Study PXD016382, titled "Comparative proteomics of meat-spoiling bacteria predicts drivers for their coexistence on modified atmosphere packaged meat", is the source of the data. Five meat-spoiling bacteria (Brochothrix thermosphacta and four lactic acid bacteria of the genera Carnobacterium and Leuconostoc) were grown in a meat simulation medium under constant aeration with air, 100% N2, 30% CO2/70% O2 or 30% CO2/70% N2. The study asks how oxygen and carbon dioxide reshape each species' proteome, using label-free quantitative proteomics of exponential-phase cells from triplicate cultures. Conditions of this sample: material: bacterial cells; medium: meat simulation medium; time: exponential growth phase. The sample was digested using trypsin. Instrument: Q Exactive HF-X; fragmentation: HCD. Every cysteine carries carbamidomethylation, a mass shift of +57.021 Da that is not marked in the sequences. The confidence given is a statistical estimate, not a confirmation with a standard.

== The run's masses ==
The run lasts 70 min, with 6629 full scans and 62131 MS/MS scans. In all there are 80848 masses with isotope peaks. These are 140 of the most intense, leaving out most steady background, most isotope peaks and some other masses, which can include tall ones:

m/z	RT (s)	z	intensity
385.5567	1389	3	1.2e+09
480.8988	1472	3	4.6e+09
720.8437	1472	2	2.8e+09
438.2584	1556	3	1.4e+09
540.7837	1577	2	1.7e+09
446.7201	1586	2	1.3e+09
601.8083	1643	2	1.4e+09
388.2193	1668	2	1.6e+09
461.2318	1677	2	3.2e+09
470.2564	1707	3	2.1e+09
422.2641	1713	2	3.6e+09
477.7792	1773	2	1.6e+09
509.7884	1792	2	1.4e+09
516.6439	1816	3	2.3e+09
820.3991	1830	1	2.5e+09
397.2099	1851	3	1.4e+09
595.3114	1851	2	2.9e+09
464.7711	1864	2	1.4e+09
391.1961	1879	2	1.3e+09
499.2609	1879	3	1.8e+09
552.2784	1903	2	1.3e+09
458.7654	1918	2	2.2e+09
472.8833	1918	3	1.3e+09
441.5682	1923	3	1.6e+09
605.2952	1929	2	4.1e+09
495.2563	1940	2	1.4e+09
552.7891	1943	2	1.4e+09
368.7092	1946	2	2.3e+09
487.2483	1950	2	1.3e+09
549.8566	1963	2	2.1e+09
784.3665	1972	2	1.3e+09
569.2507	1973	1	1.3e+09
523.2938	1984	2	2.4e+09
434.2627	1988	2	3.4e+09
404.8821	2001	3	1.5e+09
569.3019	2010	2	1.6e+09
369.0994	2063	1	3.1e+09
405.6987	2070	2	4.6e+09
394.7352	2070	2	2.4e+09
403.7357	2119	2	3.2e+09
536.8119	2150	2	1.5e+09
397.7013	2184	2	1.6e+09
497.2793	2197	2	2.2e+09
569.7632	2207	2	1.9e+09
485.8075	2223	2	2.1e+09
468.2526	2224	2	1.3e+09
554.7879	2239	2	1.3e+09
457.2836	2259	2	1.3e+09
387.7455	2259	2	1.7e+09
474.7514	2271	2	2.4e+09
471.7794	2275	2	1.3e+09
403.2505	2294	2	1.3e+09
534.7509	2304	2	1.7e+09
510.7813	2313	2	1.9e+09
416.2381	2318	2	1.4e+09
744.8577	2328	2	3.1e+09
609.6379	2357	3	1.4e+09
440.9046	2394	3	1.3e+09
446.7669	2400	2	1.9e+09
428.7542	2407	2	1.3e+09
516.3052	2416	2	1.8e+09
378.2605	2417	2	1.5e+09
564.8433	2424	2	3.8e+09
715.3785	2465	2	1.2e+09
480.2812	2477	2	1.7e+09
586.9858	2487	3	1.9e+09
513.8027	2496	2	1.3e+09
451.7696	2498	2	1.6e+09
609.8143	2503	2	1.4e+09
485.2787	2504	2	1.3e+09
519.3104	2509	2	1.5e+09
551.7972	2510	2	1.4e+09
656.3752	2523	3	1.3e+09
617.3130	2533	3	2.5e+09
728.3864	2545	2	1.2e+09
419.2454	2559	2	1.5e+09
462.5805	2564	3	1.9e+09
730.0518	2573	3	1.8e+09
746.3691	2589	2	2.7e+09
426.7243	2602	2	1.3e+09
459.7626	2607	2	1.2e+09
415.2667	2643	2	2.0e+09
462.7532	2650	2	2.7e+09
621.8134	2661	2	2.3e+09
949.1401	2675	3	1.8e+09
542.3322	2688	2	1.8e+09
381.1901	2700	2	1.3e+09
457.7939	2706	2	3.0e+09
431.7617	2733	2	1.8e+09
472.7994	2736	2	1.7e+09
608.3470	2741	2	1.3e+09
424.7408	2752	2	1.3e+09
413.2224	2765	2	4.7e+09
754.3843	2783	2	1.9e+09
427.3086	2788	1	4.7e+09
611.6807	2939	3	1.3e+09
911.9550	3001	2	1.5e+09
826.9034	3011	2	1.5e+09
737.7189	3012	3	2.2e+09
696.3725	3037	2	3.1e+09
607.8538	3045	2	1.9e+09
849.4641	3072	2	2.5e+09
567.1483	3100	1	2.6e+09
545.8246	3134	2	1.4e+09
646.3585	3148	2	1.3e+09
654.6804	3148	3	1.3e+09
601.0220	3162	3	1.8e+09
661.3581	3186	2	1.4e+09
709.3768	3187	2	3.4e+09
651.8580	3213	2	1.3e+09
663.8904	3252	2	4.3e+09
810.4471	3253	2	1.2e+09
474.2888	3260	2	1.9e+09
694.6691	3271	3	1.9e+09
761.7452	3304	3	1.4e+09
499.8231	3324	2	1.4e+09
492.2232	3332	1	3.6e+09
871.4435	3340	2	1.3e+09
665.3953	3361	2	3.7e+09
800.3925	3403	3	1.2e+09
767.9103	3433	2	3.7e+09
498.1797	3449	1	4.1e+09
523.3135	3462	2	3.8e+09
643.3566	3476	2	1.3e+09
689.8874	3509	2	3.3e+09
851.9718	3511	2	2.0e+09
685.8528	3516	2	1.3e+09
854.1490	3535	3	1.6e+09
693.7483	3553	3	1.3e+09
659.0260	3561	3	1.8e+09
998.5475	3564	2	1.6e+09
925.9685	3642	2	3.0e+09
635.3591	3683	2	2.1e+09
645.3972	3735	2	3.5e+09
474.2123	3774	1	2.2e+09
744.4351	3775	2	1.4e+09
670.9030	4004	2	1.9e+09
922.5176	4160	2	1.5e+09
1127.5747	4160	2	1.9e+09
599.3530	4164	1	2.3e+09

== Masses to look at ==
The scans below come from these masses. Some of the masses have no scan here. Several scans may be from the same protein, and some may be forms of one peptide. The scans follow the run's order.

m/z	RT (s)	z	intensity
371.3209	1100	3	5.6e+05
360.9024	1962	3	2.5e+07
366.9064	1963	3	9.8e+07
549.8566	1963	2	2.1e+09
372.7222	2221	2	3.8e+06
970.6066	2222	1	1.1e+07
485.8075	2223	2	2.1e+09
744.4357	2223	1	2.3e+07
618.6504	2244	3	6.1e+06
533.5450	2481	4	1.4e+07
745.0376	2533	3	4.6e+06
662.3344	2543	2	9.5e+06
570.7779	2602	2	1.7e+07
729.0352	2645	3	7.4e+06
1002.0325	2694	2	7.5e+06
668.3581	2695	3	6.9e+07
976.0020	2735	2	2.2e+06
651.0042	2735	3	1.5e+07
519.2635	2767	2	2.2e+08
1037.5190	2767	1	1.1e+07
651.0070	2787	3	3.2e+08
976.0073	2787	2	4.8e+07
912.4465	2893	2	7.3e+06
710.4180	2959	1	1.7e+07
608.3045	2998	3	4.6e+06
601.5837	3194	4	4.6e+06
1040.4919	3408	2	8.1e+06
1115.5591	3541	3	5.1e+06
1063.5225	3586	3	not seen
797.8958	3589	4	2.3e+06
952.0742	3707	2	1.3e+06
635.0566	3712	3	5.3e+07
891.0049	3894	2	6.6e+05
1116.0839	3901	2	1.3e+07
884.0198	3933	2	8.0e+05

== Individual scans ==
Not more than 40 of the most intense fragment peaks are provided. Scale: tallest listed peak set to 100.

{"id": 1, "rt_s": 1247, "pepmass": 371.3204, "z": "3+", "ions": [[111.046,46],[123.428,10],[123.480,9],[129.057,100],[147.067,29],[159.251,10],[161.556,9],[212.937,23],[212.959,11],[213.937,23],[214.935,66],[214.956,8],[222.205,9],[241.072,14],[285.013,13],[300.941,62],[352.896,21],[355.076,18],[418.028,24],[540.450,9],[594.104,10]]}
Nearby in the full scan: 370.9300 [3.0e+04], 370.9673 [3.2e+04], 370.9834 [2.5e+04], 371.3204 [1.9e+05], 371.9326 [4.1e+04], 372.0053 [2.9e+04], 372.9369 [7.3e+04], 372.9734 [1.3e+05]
Proposed peptide: unassigned

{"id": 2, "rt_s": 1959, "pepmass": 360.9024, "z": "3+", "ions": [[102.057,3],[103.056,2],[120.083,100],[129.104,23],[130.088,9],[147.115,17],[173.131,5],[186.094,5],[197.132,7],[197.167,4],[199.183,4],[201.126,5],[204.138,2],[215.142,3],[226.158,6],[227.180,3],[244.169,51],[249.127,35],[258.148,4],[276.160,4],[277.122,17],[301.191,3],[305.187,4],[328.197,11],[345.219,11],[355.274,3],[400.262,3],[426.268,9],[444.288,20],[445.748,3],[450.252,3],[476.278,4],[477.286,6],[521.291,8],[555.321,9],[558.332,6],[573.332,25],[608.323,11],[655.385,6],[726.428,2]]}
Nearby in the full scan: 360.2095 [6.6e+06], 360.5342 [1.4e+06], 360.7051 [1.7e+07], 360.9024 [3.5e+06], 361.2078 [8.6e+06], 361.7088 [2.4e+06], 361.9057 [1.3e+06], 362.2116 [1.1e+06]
Proposed peptide: KLLAPGTT[Dehydrated]AVK (25%); KLLAPGT[Dehydrated]TAVK (10%)
Source protein: Class II fructose-bisphosphate aldolase (RAK27_14945, A0AAW9KCY8), if the peptide is right
Matched peaks for the leading candidate: {"y1-H2O": 129.104, "y1-NH3": 130.088, "y1": 147.115, "y7++": 328.197, "b3": 355.274, "y4": 400.262, "y6": 558.332, "y7": 655.385, "y8": 726.428}

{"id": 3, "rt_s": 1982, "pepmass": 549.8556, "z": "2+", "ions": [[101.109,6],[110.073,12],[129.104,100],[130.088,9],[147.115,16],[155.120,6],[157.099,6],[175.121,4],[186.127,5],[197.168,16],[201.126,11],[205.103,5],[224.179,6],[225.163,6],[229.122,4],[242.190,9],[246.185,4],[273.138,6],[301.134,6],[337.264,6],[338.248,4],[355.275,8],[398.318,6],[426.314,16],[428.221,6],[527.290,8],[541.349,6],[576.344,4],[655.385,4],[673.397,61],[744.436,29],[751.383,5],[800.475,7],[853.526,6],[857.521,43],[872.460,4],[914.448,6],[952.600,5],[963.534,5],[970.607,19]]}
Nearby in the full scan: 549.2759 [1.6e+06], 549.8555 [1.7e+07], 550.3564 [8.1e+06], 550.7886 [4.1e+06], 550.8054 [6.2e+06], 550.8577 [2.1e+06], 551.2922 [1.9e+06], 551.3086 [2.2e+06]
Proposed peptide: KLLAPGTTAVK (99%)
Source protein: Class II fructose-bisphosphate aldolase (RAK27_14945, A0AAW9KCY8)
Matched peaks: {"a1": 101.109, "y1-H2O": 129.104, "y1-NH3": 130.088, "y1": 147.115, "b2-H2O": 224.179, "b2-NH3": 225.163, "b2": 242.190, "y2": 246.185, "b3-H2O": 337.264, "b3-NH3": 338.248, "b3": 355.275, "a4": 398.318, "b4": 426.314, "int PGTTA": 428.221, "int PGTTAV": 527.290, "y6": 576.344, "y7-H2O": 655.385, "y7": 673.397, "y8": 744.436, "b9": 853.526, "y9": 857.521, "b10": 952.600, "y10": 970.607}

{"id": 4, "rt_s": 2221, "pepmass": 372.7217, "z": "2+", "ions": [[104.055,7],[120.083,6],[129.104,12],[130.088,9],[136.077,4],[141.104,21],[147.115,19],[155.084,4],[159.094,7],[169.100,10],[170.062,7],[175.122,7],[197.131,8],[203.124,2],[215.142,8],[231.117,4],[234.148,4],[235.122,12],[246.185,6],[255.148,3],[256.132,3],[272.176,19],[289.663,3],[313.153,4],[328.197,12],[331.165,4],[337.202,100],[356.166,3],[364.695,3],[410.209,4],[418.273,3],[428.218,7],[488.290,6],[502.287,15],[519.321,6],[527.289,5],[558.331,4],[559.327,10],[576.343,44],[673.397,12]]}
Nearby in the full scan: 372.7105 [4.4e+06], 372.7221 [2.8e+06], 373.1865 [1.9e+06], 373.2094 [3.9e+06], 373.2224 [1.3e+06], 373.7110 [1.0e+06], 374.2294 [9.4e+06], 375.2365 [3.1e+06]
Relative to scan 3, this peptide measures about 354.27 Da lighter. Shared peaks include scan 3's y1, y2, y6 and y7.
Proposed peptide: APGTTAVK (99%)
Source protein: Class II fructose-bisphosphate aldolase (RAK27_14945, A0AAW9KCY8)
Matched peaks: {"y1-H2O": 129.104, "y1-NH3": 130.088, "a2": 141.104, "y1": 147.115, "int PG": 155.084, "b2": 169.100, "y2": 246.185, "int PGT": 256.132, "y7-H2O++": 328.197, "int GTTA": 331.165, "y7++": 337.202, "b5-H2O": 410.209, "y4": 418.273, "b5": 428.218, "y5": 519.321, "int PGTTAV": 527.289, "y6-H2O": 558.331, "y6": 576.343, "y7": 673.397}

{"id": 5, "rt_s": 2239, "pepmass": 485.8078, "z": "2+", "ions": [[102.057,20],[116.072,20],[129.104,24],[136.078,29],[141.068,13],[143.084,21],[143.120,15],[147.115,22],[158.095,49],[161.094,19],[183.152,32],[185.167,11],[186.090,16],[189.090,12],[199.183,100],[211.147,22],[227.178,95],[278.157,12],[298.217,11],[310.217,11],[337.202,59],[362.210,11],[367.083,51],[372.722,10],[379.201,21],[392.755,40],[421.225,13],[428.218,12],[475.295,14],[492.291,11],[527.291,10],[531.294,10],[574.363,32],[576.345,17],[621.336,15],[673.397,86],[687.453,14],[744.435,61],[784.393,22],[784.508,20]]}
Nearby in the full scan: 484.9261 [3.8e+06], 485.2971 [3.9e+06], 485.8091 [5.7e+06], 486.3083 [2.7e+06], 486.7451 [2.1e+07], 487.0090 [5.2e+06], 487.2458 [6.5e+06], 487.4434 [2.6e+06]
Relative to scan 3, this peptide measures about 128.10 Da lighter. The peaks in common include that scan's y1, y6, y7 and y8. Moved by the same mass: scan 3's b3 to 227.178 (b2 here), b4 to 298.217 (b3 here).
Proposed peptide: LLAPGTTAVK (90%)
Source protein: Class II fructose-bisphosphate aldolase (RAK27_14945, A0AAW9KCY8)
Matched peaks: {"y1-H2O": 129.104, "y1": 147.115, "a2": 199.183, "b2": 227.178, "b3": 298.217, "y7++": 337.202, "y8++": 372.722, "int PGTTA": 428.218, "int PGTTAV": 527.291, "y6": 576.345, "y7": 673.397, "y8": 744.435}

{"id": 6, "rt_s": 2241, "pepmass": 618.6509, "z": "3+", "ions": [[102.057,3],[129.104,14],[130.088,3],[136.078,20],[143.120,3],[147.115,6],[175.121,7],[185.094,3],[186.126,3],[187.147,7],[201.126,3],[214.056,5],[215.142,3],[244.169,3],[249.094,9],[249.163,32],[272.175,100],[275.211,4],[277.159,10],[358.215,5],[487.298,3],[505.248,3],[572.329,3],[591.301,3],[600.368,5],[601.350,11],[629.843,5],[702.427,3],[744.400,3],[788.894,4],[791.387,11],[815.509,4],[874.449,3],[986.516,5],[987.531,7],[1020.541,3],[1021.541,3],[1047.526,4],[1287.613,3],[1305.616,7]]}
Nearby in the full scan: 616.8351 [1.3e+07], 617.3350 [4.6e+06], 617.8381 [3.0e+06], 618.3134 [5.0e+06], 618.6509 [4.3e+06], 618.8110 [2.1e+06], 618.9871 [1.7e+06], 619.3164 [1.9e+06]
Proposed peptide: YIEEGKDLEGKGFDPR picked at isotope +1 (60%)
Source protein: Class II fructose-bisphosphate aldolase (RAK27_14945, A0AAW9KCY8), if the peptide is right
Matched peaks: {"Imm-E": 102.057, "Imm-Y": 136.078, "y1": 175.121, "int GK": 186.126, "a2": 249.163, "y2": 272.175, "b2": 277.159, "y5": 591.301, "y14++": 788.894, "b14++": 791.387}

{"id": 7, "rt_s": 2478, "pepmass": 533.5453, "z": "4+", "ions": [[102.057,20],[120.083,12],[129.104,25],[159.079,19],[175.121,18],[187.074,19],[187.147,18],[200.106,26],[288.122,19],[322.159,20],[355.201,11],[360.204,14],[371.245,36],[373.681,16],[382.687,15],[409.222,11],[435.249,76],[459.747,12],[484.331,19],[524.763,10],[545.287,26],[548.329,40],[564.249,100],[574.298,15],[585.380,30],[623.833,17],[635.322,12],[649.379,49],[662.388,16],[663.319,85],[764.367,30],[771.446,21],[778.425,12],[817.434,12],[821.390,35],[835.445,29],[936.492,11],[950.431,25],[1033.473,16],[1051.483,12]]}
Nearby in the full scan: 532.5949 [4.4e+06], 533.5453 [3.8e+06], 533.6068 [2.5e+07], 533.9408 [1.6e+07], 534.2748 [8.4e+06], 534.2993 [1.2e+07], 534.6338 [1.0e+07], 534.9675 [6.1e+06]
Proposed peptide: KAIEEHQPDVVLNIGQAGGR (90%)
Source protein: Pyrrolidone-carboxylate peptidase (pcp, A0AAW9JSJ0)
Matched peaks: {"Imm-E": 102.057, "y1": 175.121, "y4": 360.204, "b9++": 524.763, "y6": 545.287, "b10++": 574.298, "b11++": 623.833}

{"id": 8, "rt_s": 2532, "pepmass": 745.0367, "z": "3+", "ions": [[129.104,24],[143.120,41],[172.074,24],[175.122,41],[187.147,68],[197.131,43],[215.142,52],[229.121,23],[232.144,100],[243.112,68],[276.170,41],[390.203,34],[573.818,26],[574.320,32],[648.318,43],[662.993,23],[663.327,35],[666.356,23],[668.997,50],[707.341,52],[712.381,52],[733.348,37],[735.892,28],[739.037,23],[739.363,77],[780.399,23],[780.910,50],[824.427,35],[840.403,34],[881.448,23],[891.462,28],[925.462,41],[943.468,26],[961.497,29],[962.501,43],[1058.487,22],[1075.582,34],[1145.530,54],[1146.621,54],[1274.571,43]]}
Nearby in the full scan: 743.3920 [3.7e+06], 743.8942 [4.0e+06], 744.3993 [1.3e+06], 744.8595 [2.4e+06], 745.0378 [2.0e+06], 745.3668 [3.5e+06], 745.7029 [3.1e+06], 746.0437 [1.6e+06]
Proposed peptide: no confident match

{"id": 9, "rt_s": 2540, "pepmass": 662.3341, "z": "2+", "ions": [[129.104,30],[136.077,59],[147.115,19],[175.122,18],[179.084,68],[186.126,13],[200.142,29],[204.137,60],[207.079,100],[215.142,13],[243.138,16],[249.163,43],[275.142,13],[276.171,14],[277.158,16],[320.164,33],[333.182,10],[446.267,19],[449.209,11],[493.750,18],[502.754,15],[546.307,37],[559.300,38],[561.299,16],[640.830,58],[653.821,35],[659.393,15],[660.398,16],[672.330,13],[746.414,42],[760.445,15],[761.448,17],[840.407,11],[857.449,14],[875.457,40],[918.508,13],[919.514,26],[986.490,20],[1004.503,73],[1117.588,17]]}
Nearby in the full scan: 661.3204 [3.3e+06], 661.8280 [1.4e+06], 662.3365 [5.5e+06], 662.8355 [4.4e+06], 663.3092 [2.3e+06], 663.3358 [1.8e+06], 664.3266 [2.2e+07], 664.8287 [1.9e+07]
Proposed peptide: [Carbamyl]-YIEEGKDLEGK (85%)
Source protein: Class II fructose-bisphosphate aldolase (RAK27_14945, A0AAW9KCY8)
Matched peaks: {"y1-H2O": 129.104, "Imm-Y": 136.077, "y1": 147.115, "a1": 179.084, "y2-H2O": 186.126, "y2": 204.137, "b1": 207.079, "int IE-CO": 215.142, "int IE": 243.138, "b2": 320.164, "y3": 333.182, "y4": 446.267, "b3": 449.209, "y9-H2O++": 493.750, "y9++": 502.754, "y10++": 559.300, "y5": 561.299, "parent-NH3++": 653.821, "y7": 746.414, "y8-H2O": 857.449, "y8": 875.457, "y9-H2O": 986.490, "y9": 1004.503, "y10": 1117.588}

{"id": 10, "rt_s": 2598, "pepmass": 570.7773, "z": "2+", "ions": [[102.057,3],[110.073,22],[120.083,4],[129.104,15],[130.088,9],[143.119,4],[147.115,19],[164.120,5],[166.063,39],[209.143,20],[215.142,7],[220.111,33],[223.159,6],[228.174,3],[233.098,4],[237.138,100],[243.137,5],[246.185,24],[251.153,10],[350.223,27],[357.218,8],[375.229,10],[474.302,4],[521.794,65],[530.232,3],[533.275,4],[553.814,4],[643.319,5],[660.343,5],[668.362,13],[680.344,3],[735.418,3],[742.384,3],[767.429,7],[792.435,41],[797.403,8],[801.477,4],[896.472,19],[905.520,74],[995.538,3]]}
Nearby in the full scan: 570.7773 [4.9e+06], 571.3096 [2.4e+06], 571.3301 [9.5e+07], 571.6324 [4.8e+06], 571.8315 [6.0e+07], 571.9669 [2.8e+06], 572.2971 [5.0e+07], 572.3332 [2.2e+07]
Proposed peptide: IEW[Dioxidation]FGSNGKA (35%)
Source protein: Class II fructose-bisphosphate aldolase (RAK27_14945, A0AAW9KCY8), if the peptide is right
Matched peaks: {"Imm-F": 120.083, "a2": 215.142, "b2": 243.137, "y6": 533.275, "y7": 680.344}

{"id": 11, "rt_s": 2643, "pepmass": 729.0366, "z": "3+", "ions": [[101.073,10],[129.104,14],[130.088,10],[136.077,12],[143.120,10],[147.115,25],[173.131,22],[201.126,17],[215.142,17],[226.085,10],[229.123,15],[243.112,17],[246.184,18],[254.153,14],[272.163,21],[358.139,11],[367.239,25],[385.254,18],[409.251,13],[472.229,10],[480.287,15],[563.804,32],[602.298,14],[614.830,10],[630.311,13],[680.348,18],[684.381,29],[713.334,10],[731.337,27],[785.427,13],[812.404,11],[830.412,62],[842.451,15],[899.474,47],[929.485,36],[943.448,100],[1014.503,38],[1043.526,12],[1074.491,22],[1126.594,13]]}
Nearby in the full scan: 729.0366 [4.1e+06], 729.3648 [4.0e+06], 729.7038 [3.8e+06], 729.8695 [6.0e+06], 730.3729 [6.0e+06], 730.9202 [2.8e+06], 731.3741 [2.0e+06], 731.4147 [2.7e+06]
Proposed peptide: SIYHTEVVNQDGGTGFAYVK (99%)
Source protein: OsmC family protein (RAK27_17340, A0AAW9K9D7)
Matched peaks: {"Imm-Q": 101.073, "y1-H2O": 129.104, "y1-NH3": 130.088, "Imm-Y": 136.077, "y1": 147.115, "a2": 173.131, "b2": 201.126, "int EV": 229.123, "int NQ": 243.112, "y2": 246.184, "int NQD": 358.139, "y3": 409.251, "y4": 480.287, "b5": 602.298, "y6": 684.381, "b6-H2O": 713.334, "y7": 785.427, "b7-H2O": 812.404, "b7": 830.412, "y8": 842.451, "y9": 899.474, "b8": 929.485, "y10": 1014.503, "b9": 1043.526}

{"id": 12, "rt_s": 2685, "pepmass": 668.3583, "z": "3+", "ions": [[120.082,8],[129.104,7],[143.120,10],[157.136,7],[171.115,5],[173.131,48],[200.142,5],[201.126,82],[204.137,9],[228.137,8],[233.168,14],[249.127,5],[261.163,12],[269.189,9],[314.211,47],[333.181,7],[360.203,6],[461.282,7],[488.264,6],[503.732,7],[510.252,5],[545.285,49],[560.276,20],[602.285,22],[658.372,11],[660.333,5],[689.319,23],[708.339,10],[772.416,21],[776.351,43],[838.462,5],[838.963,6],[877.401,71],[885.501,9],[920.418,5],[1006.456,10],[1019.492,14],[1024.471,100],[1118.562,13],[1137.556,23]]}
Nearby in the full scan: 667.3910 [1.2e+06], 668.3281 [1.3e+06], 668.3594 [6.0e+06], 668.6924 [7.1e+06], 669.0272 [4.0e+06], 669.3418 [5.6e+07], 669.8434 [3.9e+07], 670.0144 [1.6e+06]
Compared with scan 7, the neutral mass is about 128.10 Da lighter. The peaks in common include that scan's y4 and y6. Shifted by that mass, divided by the ion's charge: that scan's b10++ to 510.252 (b9++ here).
Proposed peptide: AIEEHQPDVVLNIGQAGGR (99%)
Source protein: Pyrrolidone-carboxylate peptidase (pcp, A0AAW9JSJ0)
Matched peaks: {"a2": 157.136, "y4": 360.203, "y5": 488.264, "b9++": 510.252, "y6": 545.285, "y7": 658.372, "b6": 708.339, "y8": 772.416, "y9": 885.501, "b8": 920.418, "b9": 1019.492, "b10": 1118.562}

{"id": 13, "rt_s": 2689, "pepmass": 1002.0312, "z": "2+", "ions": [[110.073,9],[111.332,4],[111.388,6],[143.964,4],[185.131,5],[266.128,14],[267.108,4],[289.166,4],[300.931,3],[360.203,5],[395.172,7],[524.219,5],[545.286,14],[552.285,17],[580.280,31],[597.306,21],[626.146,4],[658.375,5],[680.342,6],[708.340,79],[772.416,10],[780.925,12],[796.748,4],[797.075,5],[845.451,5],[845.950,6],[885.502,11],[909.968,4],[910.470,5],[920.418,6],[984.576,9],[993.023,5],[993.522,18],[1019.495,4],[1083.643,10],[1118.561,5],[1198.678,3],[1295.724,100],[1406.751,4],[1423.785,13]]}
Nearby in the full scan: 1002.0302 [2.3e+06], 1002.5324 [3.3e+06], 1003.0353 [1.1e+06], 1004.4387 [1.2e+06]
Same neutral mass as scan 12, in a different charge state and at about the same time. Recurring here: scan 12's b8, b9, b10, y4, y6, y7, y8 and y9.
Proposed peptide: AIEEHQPDVVLNIGQAGGR (99%)
Source protein: Pyrrolidone-carboxylate peptidase (pcp, A0AAW9JSJ0)
Matched peaks: {"Imm-H": 110.073, "b2": 185.131, "int HQ": 266.128, "y3": 289.166, "y4": 360.203, "int EHQ": 395.172, "int EEHQ": 524.219, "y6": 545.286, "a5": 552.285, "b5": 580.280, "y7": 658.375, "a6": 680.342, "b6": 708.340, "y8": 772.416, "y15++": 780.925, "y16++": 845.451, "y16++ M+1": 845.950, "y9": 885.502, "y17++": 909.968, "y17++ M+1": 910.470, "b8": 920.418, "y10": 984.576, "parent-H2O++": 993.023, "parent-NH3++": 993.522, "b9": 1019.495, "y11": 1083.643, "b10": 1118.561, "y12": 1198.678, "y13": 1295.724, "y14-NH3": 1406.751, "y14": 1423.785}

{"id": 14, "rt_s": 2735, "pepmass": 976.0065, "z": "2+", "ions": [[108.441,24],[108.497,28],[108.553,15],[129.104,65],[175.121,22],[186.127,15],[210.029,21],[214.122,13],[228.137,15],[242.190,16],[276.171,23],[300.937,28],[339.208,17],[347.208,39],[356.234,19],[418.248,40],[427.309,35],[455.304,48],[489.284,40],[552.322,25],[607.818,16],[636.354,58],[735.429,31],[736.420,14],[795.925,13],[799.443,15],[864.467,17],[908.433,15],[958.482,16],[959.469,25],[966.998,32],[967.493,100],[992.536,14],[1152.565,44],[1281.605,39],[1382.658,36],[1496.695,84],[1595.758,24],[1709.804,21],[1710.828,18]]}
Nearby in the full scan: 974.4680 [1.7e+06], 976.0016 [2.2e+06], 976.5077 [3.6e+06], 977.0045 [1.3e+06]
Proposed peptide: KINVNTECQEVFAAATR (99%)
Source protein: Class II fructose-bisphosphate aldolase (RAK27_14945, A0AAW9KCY8)
Matched peaks: {"y1": 175.121, "int NV-CO": 186.127, "int NV": 214.122, "int IN": 228.137, "b2": 242.190, "y2": 276.171, "b3-NH3": 339.208, "y3": 347.208, "b3": 356.234, "y4": 418.248, "a4": 427.309, "b4": 455.304, "y5": 489.284, "b5-NH3": 552.322, "y6": 636.354, "y7": 735.429, "b7": 799.443, "y8": 864.467, "b8": 959.469, "parent-H2O++": 966.998, "parent-NH3++": 967.493, "y9": 992.536, "y10": 1152.565, "y11": 1281.605, "y12": 1382.658, "y13": 1496.695, "y14": 1595.758, "y15": 1709.804}

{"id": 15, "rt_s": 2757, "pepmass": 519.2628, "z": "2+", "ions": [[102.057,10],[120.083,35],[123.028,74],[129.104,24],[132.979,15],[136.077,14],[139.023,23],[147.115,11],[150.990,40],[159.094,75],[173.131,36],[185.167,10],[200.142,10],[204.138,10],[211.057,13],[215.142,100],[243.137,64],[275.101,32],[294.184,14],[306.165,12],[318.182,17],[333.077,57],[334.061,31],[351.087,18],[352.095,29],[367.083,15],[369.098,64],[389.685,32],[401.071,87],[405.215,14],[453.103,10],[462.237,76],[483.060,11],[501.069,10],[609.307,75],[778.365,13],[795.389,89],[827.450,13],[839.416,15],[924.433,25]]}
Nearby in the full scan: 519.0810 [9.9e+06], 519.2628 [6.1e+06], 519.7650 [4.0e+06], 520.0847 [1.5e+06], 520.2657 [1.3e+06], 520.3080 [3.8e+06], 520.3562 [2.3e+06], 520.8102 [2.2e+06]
Proposed peptide: IEWFGSNGK (99%)
Source protein: Class II fructose-bisphosphate aldolase (RAK27_14945, A0AAW9KCY8)
Matched peaks: {"Imm-E": 102.057, "Imm-F": 120.083, "y1-H2O": 129.104, "y1": 147.115, "Imm-W": 159.094, "y2": 204.138, "a2": 215.142, "b2": 243.137, "y3": 318.182, "y7-NH3++": 389.685, "y4": 405.215, "y5": 462.237, "y6": 609.307, "y7-NH3": 778.365, "y7": 795.389, "y8": 924.433}

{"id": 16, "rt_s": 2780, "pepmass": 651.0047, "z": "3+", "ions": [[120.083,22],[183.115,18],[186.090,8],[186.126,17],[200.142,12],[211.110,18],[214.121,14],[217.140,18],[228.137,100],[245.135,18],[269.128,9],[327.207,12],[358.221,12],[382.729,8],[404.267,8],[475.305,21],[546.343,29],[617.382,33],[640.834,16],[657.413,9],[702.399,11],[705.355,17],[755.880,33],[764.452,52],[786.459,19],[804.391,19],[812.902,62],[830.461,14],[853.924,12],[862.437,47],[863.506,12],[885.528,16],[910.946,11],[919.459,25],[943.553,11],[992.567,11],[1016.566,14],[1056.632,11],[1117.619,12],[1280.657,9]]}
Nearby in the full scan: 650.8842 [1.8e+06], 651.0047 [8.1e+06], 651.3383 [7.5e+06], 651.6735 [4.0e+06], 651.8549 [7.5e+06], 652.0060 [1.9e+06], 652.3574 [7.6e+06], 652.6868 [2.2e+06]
Proposed peptide: INVNTECQEVFAAATRK (99%)
Source protein: Class II fructose-bisphosphate aldolase (RAK27_14945, A0AAW9KCY8)
Matched peaks: {"Imm-F": 120.083, "int NV-CO": 186.126, "a2": 200.142, "b2-NH3": 211.110, "int NV": 214.121, "b2": 228.137, "b3": 327.207, "y7++": 382.729, "y3": 404.267, "y4": 475.305, "y5": 546.343, "y6": 617.382, "y11++": 640.834, "y12++": 705.355, "y13++": 755.880, "y7": 764.452, "y14-NH3++": 804.391, "y14++": 812.902, "y15-NH3++": 853.924, "y15++": 862.437, "y16-NH3++": 910.946, "y16++": 919.459, "y9": 992.567, "y11": 1280.657}
Apparently also in the isolation window: NATMVEAQLIGR, charge 2, m/z 651.85; its peaks: b2 186.090, y6 657.413, y7 786.459, y8 885.528, y9 1016.566, y10 1117.619

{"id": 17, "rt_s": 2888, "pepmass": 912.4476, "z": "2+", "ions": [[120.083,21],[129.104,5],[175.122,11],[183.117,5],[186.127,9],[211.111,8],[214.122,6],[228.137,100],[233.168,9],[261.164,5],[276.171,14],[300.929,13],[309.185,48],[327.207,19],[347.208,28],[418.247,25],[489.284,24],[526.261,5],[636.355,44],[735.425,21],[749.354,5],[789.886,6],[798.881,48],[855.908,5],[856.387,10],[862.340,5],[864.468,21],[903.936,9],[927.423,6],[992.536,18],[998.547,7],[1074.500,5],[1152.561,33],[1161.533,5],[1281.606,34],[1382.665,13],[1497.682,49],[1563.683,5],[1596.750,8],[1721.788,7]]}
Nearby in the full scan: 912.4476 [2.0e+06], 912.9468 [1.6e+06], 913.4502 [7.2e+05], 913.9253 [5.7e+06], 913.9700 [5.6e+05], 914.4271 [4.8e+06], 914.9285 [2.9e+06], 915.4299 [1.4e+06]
Relative to scan 16, this peptide measures about 127.11 Da lighter. Shared peaks include that scan's b2 and b3. Shifted by that mass, divided by the ion's charge: that scan's y15++ to 798.881 (y14++ here), y16++ to 855.908 (y15++ here).
Proposed peptide: INVN[Deamidated]TECQEVFAAATR (99%)
Source protein: Class II fructose-bisphosphate aldolase (RAK27_14945, A0AAW9KCY8)
Matched peaks: {"Imm-F": 120.083, "y1": 175.122, "int NV-CO": 186.127, "b2-NH3": 211.111, "int NV": 214.122, "b2": 228.137, "y2": 276.171, "b3": 327.207, "y3": 347.208, "y4": 418.247, "y5": 489.284, "b5-NH3": 526.261, "y6": 636.355, "y7": 735.425, "y14++": 798.881, "y15++": 855.908, "y8": 864.468, "parent-NH3++": 903.936, "y9": 992.536, "y10": 1152.561, "y11": 1281.606, "y12": 1382.665, "y13": 1497.682, "y14": 1596.750}

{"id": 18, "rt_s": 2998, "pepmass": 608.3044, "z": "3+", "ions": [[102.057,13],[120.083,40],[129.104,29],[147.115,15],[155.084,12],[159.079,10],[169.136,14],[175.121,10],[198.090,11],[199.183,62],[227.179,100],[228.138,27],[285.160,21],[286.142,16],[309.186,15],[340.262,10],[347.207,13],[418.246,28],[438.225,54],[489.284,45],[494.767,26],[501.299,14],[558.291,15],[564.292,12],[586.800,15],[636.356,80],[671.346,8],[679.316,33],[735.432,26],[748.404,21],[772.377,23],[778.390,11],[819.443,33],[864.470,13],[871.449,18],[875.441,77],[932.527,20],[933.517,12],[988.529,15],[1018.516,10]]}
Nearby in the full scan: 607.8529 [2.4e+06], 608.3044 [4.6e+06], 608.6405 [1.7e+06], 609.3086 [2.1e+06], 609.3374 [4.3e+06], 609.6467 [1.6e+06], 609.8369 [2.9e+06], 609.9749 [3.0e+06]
Against scan 17, this peptide measures about 0.99 Da lighter. Recurring here: scan 17's b2, y1, y3, y4, y5, y6, y7 and y8.
Proposed peptide: INVNTECQEVFAAATR (99%)
Source protein: Class II fructose-bisphosphate aldolase (RAK27_14945, A0AAW9KCY8)
Matched peaks: {"Imm-E": 102.057, "Imm-F": 120.083, "y1": 175.121, "b2": 228.138, "y3": 347.207, "y4": 418.246, "y5": 489.284, "y6": 636.356, "b6": 671.346, "y7": 735.432, "y8": 864.470}
Apparently also in the isolation window: LILPVDSVCAK, charge 2, m/z 607.85; its peaks: y1 147.115, b2 227.179, b3 340.262, y5 564.292, y6 679.316, y7 778.390, y8 875.441, y9 988.529

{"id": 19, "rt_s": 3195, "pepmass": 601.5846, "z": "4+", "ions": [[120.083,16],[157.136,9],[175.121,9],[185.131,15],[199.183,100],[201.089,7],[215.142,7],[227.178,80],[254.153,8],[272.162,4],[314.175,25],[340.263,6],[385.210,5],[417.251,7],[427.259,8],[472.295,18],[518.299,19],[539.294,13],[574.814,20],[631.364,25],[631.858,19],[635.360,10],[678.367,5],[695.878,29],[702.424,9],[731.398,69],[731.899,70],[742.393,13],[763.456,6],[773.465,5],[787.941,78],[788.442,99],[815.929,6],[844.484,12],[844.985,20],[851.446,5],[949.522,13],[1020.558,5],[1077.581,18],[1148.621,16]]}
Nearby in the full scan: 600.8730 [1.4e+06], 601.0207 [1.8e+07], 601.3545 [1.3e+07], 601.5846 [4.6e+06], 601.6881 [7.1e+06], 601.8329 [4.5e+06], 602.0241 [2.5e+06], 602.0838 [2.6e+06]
Proposed peptide: ASLLPIHAHTENAAGFAALTLER (90%)
Source protein: MBL fold metallo-hydrolase (RAK27_07335, A0AAW9JXV8)
Matched peaks: {"Imm-F": 120.083, "y1": 175.121, "b3-H2O": 254.153, "b3": 272.162, "y3": 417.251, "y4": 518.299, "b13++": 678.367, "y6": 702.424, "b15++": 742.393, "y7": 773.465, "b16++": 815.929, "b17++": 851.446}
Apparently also in the isolation window: ILIAEIAGAGEKYPLSR, charge 3, m/z 601.02; its peaks: b2 227.178, b3 340.263, y4 472.295, y5 635.360, y6 763.456, y8 949.522, y9 1020.558, y10 1077.581, y11 1148.621

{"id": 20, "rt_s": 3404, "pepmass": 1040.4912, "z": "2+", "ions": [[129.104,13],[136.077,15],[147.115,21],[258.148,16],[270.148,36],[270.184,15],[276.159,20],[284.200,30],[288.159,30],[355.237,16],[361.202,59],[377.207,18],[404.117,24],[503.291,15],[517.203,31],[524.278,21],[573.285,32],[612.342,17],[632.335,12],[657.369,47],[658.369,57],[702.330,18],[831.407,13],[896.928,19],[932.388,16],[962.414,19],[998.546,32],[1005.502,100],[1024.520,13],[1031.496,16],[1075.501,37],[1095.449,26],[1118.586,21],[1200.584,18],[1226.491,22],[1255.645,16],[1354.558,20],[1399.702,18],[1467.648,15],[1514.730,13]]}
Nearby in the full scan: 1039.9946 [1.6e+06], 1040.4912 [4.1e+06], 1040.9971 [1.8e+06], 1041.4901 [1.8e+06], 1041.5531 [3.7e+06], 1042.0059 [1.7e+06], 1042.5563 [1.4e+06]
Proposed peptide: TSVMFDGSHLPFEENLEK (90%)
Source protein: Class II fructose-bisphosphate aldolase (RAK27_14945, A0AAW9KCY8)
Matched peaks: {"y1-H2O": 129.104, "y1": 147.115, "y2-H2O": 258.148, "b3-H2O": 270.148, "y2": 276.159, "b3": 288.159, "y4": 503.291, "y5": 632.335, "y14++": 831.407, "y15++": 896.928, "b9": 962.414, "y8": 1005.502, "parent-H2O++": 1031.496, "b10": 1075.501, "y9": 1118.586, "y10": 1255.645, "y12": 1399.702, "y13": 1514.730}

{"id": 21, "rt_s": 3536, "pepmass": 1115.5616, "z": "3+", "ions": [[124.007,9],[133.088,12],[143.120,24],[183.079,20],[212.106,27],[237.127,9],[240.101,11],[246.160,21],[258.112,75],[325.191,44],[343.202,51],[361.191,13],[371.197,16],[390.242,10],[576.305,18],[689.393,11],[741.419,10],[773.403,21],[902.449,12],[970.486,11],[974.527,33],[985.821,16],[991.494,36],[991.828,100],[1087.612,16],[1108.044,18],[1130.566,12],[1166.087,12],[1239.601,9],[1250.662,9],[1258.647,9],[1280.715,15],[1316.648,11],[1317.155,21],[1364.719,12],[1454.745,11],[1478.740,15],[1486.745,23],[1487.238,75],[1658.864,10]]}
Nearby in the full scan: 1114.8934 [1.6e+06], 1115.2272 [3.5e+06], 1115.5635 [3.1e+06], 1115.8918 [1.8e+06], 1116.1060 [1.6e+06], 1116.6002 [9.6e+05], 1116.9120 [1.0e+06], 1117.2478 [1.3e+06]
Proposed peptide: not identified

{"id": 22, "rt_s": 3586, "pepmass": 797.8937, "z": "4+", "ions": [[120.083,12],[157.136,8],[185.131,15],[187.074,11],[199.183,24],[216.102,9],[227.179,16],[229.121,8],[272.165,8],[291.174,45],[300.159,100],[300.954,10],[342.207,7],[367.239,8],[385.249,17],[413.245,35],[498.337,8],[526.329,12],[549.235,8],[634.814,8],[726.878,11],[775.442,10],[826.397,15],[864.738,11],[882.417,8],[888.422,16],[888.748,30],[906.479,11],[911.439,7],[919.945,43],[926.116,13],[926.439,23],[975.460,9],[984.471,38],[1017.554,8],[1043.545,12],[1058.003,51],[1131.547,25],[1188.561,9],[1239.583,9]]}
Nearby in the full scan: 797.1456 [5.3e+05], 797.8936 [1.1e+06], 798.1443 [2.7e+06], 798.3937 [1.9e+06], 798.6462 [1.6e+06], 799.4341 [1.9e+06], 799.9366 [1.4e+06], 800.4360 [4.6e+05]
Proposed peptide: ADLLLADTNFFEGMENHQVHMTSLEVAR (99%)
Source protein: MBL fold metallo-hydrolase (RAK27_07335, A0AAW9JXV8)
Matched peaks: {"Imm-F": 120.083, "int LA-CO": 157.136, "int LA": 185.131, "b2": 187.074, "int LL-CO": 199.183, "int TN": 216.102, "int LL": 227.179, "int DL": 229.121, "a3": 272.165, "b3": 300.159, "int DLL": 342.207, "a4": 385.249, "b4": 413.245, "a5": 498.337, "b5": 526.329, "y7": 775.442, "y21+++": 826.397, "y22+++": 864.738, "y23+++": 888.422, "y8": 906.479, "y16-NH3++": 911.439, "y16++": 919.945, "y24+++": 926.116, "y17-H2O++": 975.460, "y17++": 984.471, "y9": 1043.545, "y18++": 1058.003, "y19++": 1131.547, "y20++": 1188.561}

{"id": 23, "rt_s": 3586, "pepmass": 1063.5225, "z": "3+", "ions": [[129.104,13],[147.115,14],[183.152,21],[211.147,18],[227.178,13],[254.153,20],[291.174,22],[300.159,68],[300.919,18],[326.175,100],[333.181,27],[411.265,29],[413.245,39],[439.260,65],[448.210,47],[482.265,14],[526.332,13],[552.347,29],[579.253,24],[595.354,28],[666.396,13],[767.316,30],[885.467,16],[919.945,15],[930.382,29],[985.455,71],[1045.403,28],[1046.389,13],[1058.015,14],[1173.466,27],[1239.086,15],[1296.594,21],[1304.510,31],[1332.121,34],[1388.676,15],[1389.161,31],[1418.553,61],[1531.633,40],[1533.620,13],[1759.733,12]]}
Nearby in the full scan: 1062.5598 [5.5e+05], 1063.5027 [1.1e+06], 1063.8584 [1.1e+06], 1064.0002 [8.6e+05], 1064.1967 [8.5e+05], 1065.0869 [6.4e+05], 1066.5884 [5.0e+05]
The same neutral mass as scan 22, at another charge and at about the same time. Recurring here: scan 22's b3, b4, b5 and y16++.
Proposed peptide: ADLLLADTNFFEGMENHQVHMTSLEVAR (60%)
Source protein: MBL fold metallo-hydrolase (RAK27_07335, A0AAW9JXV8), if the peptide is right
Matched peaks: {"b3": 300.159, "b4": 413.245, "b5": 526.332, "y16++": 919.945, "y21++": 1239.086, "y22++": 1296.594, "y23++": 1332.121}

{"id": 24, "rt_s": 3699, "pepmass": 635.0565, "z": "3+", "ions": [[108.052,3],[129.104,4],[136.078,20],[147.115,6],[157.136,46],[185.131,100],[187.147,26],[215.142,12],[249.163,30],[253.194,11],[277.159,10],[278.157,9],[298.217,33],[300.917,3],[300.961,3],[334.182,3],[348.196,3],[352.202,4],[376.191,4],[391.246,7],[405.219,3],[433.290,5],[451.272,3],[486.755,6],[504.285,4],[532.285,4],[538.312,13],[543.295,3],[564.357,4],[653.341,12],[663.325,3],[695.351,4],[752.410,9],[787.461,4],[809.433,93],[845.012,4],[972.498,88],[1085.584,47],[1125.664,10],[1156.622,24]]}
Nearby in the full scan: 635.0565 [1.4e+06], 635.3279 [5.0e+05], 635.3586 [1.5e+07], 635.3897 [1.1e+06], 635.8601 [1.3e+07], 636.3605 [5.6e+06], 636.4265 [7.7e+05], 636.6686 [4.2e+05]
Proposed peptide: TLVLTHLPQIGDLELLK (90%)
Source protein: MBL fold metallo-hydrolase (RAK27_07335, A0AAW9JXV8)
Matched peaks: {"y1-H2O": 129.104, "y1": 147.115, "y3++": 187.147, "b2": 215.142, "y7": 787.461, "y15++": 845.012, "y10": 1125.664}
Apparently also in the isolation window: IALYGVDFLMK, charge 2, m/z 635.36; its peaks: b2 185.131, y2 278.157, b3 298.217, y4 538.312, y5 653.341, y6 752.410, y7 809.433, y8 972.498, y9 1085.584, y10 1156.622

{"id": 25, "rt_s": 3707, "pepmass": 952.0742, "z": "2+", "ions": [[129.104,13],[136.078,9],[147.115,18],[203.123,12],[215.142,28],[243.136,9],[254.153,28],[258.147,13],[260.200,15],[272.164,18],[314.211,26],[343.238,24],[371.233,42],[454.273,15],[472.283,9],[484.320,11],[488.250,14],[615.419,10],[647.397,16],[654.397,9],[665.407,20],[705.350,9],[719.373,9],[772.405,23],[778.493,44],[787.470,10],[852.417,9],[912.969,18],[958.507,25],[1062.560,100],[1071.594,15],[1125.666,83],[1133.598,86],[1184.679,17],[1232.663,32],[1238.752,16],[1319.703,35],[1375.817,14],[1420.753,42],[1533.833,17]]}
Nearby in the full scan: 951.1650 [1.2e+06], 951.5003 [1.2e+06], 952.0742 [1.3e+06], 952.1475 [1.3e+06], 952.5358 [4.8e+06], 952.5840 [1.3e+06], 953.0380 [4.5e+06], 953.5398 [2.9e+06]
The same neutral mass as scan 24, at another charge and at about the same time. Recurring here: scan 24's b2, y1, y7 and y10.
Proposed peptide: TLVLTHLPQIGDLELLK (90%)
Source protein: MBL fold metallo-hydrolase (RAK27_07335, A0AAW9JXV8)
Matched peaks: {"y1-H2O": 129.104, "y1": 147.115, "b2": 215.142, "y2": 260.200, "b3": 314.211, "y4-H2O": 484.320, "y5": 615.419, "b6-H2O": 647.397, "b6": 665.407, "b7": 778.493, "y7": 787.470, "y10": 1125.666, "y11": 1238.752, "y12": 1375.817}

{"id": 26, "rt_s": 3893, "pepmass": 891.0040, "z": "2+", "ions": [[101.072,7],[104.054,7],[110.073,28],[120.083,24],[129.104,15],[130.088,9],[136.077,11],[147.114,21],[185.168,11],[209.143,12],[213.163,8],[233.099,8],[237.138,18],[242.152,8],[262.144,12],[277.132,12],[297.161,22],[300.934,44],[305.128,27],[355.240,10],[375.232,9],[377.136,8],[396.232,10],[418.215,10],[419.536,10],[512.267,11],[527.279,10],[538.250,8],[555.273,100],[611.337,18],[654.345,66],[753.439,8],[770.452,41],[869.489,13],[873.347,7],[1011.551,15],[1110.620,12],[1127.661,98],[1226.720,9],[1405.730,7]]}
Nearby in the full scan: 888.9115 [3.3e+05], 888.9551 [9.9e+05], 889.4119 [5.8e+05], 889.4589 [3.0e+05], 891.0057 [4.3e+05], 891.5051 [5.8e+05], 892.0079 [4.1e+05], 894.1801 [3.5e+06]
Proposed peptide: [Carbamyl]-GGFIHVPFIPAQVLDK (35%)
Source protein: Pyrrolidone-carboxylate peptidase (pcp, A0AAW9JSJ0), if the peptide is right
Matched peaks: {"Imm-Q": 101.072, "Imm-H": 110.073, "Imm-F": 120.083, "y1-H2O": 129.104, "y1-NH3": 130.088, "y1": 147.114, "int VL-CO": 185.168, "int HV-CO": 209.143, "int VL": 213.163, "int HV": 237.138, "y2": 262.144, "a3": 277.132, "int PAQ": 297.161, "b3": 305.128, "y3": 375.232, "int PAQV": 396.232, "b4": 418.215, "a5": 527.279, "b5": 555.273, "b6": 654.345, "y7": 770.452, "b9": 1011.551, "y10": 1127.661, "y11": 1226.720}

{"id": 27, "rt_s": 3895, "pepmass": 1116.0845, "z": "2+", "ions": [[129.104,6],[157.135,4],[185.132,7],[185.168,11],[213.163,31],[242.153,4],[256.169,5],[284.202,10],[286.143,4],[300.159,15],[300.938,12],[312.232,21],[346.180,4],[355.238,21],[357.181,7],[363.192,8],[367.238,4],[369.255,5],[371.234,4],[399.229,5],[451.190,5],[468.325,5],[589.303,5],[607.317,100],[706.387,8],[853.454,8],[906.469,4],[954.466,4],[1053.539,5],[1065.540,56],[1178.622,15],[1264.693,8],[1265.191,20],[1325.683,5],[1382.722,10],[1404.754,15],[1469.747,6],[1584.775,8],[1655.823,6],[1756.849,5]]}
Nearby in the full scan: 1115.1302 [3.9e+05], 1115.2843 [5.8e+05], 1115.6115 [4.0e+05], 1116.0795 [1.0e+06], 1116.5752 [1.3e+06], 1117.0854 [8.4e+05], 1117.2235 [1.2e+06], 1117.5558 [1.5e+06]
Proposed peptide: VLVYTADSGFLPDFVPFSEK (99%)
Source protein: MBL fold metallo-hydrolase (RAK27_07335, A0AAW9JXV8)
Matched peaks: {"y1-H2O": 129.104, "a2": 185.168, "b2": 213.163, "b3": 312.232, "y3": 363.192, "int YTAD": 451.190, "y5-H2O": 589.303, "y5": 607.317, "y6": 706.387, "y7": 853.454, "b9": 906.469, "b10": 1053.539, "y9": 1065.540, "y10": 1178.622, "y11": 1325.683, "y12": 1382.722, "y13": 1469.747, "y14": 1584.775, "y15": 1655.823, "y16": 1756.849}

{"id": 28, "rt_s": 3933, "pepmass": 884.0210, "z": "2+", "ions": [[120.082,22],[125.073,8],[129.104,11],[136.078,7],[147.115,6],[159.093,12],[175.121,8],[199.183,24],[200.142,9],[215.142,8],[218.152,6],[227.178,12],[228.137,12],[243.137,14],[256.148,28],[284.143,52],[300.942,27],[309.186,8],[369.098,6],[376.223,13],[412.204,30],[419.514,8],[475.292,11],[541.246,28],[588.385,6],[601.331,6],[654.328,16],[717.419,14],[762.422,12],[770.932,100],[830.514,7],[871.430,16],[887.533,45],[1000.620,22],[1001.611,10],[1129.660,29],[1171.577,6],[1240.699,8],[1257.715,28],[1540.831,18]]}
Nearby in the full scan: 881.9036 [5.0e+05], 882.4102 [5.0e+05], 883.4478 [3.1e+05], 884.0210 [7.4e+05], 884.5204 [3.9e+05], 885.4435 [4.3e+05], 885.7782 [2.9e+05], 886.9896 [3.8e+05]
Proposed peptide: LIPWQELGIEIVGTAK (99%)
Source protein: Response regulator transcription factor (RAK27_07255, A0AAW9K2D2)
Matched peaks: {"y1-H2O": 129.104, "y1": 147.115, "Imm-W": 159.093, "a2": 199.183, "y2-H2O": 200.142, "int EL-CO": 215.142, "y2": 218.152, "b2": 227.178, "int EL": 243.137, "int PW-CO": 256.148, "int PW": 284.143, "y4": 376.223, "int PWQ": 412.204, "y5": 475.292, "int PWQE": 541.246, "y6": 588.385, "int PWQEL": 654.328, "y7": 717.419, "y14-NH3++": 762.422, "y14++": 770.932, "y8": 830.514, "y9": 887.533, "y10": 1000.620, "y11": 1129.660, "y12-NH3": 1240.699, "y12": 1257.715}

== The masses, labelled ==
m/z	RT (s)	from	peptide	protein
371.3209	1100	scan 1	not assigned	-
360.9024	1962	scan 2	KLLAPGTT[Dehydrated]AVK (only a guess)	Class II fructose-bisphosphate aldolase (A0AAW9KCY8), if the peptide is right
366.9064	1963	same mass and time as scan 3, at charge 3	KLLAPGTTAVK	Class II fructose-bisphosphate aldolase (A0AAW9KCY8)
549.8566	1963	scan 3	KLLAPGTTAVK	Class II fructose-bisphosphate aldolase (A0AAW9KCY8)
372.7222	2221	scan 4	APGTTAVK	Class II fructose-bisphosphate aldolase (A0AAW9KCY8)
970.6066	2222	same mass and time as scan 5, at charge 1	LLAPGTTAVK	Class II fructose-bisphosphate aldolase (A0AAW9KCY8)
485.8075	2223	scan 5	LLAPGTTAVK	Class II fructose-bisphosphate aldolase (A0AAW9KCY8)
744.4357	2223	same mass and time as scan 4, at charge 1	APGTTAVK	Class II fructose-bisphosphate aldolase (A0AAW9KCY8)
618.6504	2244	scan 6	YIEEGKDLEGKGFDPR picked at isotope +1 (uncertain)	Class II fructose-bisphosphate aldolase (A0AAW9KCY8), if the peptide is right
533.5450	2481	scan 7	KAIEEHQPDVVLNIGQAGGR	pcp
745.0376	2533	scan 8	not assigned	-
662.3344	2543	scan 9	[Carbamyl]-YIEEGKDLEGK	Class II fructose-bisphosphate aldolase (A0AAW9KCY8)
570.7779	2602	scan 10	IEW[Dioxidation]FGSNGKA (only a guess)	Class II fructose-bisphosphate aldolase (A0AAW9KCY8), if the peptide is right
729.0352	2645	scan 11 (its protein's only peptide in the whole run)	SIYHTEVVNQDGGTGFAYVK	OsmC family protein (A0AAW9K9D7) (rests on one peptide)
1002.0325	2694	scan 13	AIEEHQPDVVLNIGQAGGR	pcp
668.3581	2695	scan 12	AIEEHQPDVVLNIGQAGGR	pcp
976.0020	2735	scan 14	KINVNTECQEVFAAATR	Class II fructose-bisphosphate aldolase (A0AAW9KCY8)
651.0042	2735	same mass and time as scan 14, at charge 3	KINVNTECQEVFAAATR	Class II fructose-bisphosphate aldolase (A0AAW9KCY8)
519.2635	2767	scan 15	IEWFGSNGK	Class II fructose-bisphosphate aldolase (A0AAW9KCY8)
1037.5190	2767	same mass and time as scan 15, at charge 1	IEWFGSNGK	Class II fructose-bisphosphate aldolase (A0AAW9KCY8)
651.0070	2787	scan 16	INVNTECQEVFAAATRK	Class II fructose-bisphosphate aldolase (A0AAW9KCY8)
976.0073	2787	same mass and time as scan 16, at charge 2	INVNTECQEVFAAATRK	Class II fructose-bisphosphate aldolase (A0AAW9KCY8)
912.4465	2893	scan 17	INVN[Deamidated]TECQEVFAAATR	Class II fructose-bisphosphate aldolase (A0AAW9KCY8)
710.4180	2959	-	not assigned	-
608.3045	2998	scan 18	INVNTECQEVFAAATR	Class II fructose-bisphosphate aldolase (A0AAW9KCY8)
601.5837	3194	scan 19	ASLLPIHAHTENAAGFAALTLER	MBL fold metallo-hydrolase (A0AAW9JXV8)
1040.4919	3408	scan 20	TSVMFDGSHLPFEENLEK	Class II fructose-bisphosphate aldolase (A0AAW9KCY8)
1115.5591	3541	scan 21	not assigned	-
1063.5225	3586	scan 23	ADLLLADTNFFEGMENHQVHMTSLEVAR (uncertain)	MBL fold metallo-hydrolase (A0AAW9JXV8), if the peptide is right
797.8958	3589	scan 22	ADLLLADTNFFEGMENHQVHMTSLEVAR	MBL fold metallo-hydrolase (A0AAW9JXV8)
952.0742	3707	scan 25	TLVLTHLPQIGDLELLK	MBL fold metallo-hydrolase (A0AAW9JXV8)
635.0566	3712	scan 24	TLVLTHLPQIGDLELLK	MBL fold metallo-hydrolase (A0AAW9JXV8)
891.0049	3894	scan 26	[Carbamyl]-GGFIHVPFIPAQVLDK (only a guess)	pcp, if the peptide is right
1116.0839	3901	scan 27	VLVYTADSGFLPDFVPFSEK	MBL fold metallo-hydrolase (A0AAW9JXV8)
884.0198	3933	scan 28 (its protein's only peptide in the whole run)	LIPWQELGIEIVGTAK	Response regulator transcription factor (A0AAW9K2D2) (rests on one peptide)

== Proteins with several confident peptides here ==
- Scans 3, 4, 5, 9, 14, 15, 16, 17, 18 and 20: 9 peptides of Class II fructose-bisphosphate aldolase (RAK27_14945, A0AAW9KCY8). These scans cover residues 101-118, 228-256, 262-272 and 279-287 of its 288 residues. Scans 2, 6 and 10 may belong here too.
- Scans 7, 12 and 13: 2 peptides of Pyrrolidone-carboxylate peptidase (pcp, A0AAW9JSJ0). These scans cover residues 53-72 of its 215 residues. Scan 26 may belong here too.
- Scans 19, 22, 24, 25 and 27: 4 peptides of MBL fold metallo-hydrolase (RAK27_07335, A0AAW9JXV8). These scans cover residues 87-109, 153-200 and 209-225 of its 248 residues. Scan 23 may belong here too.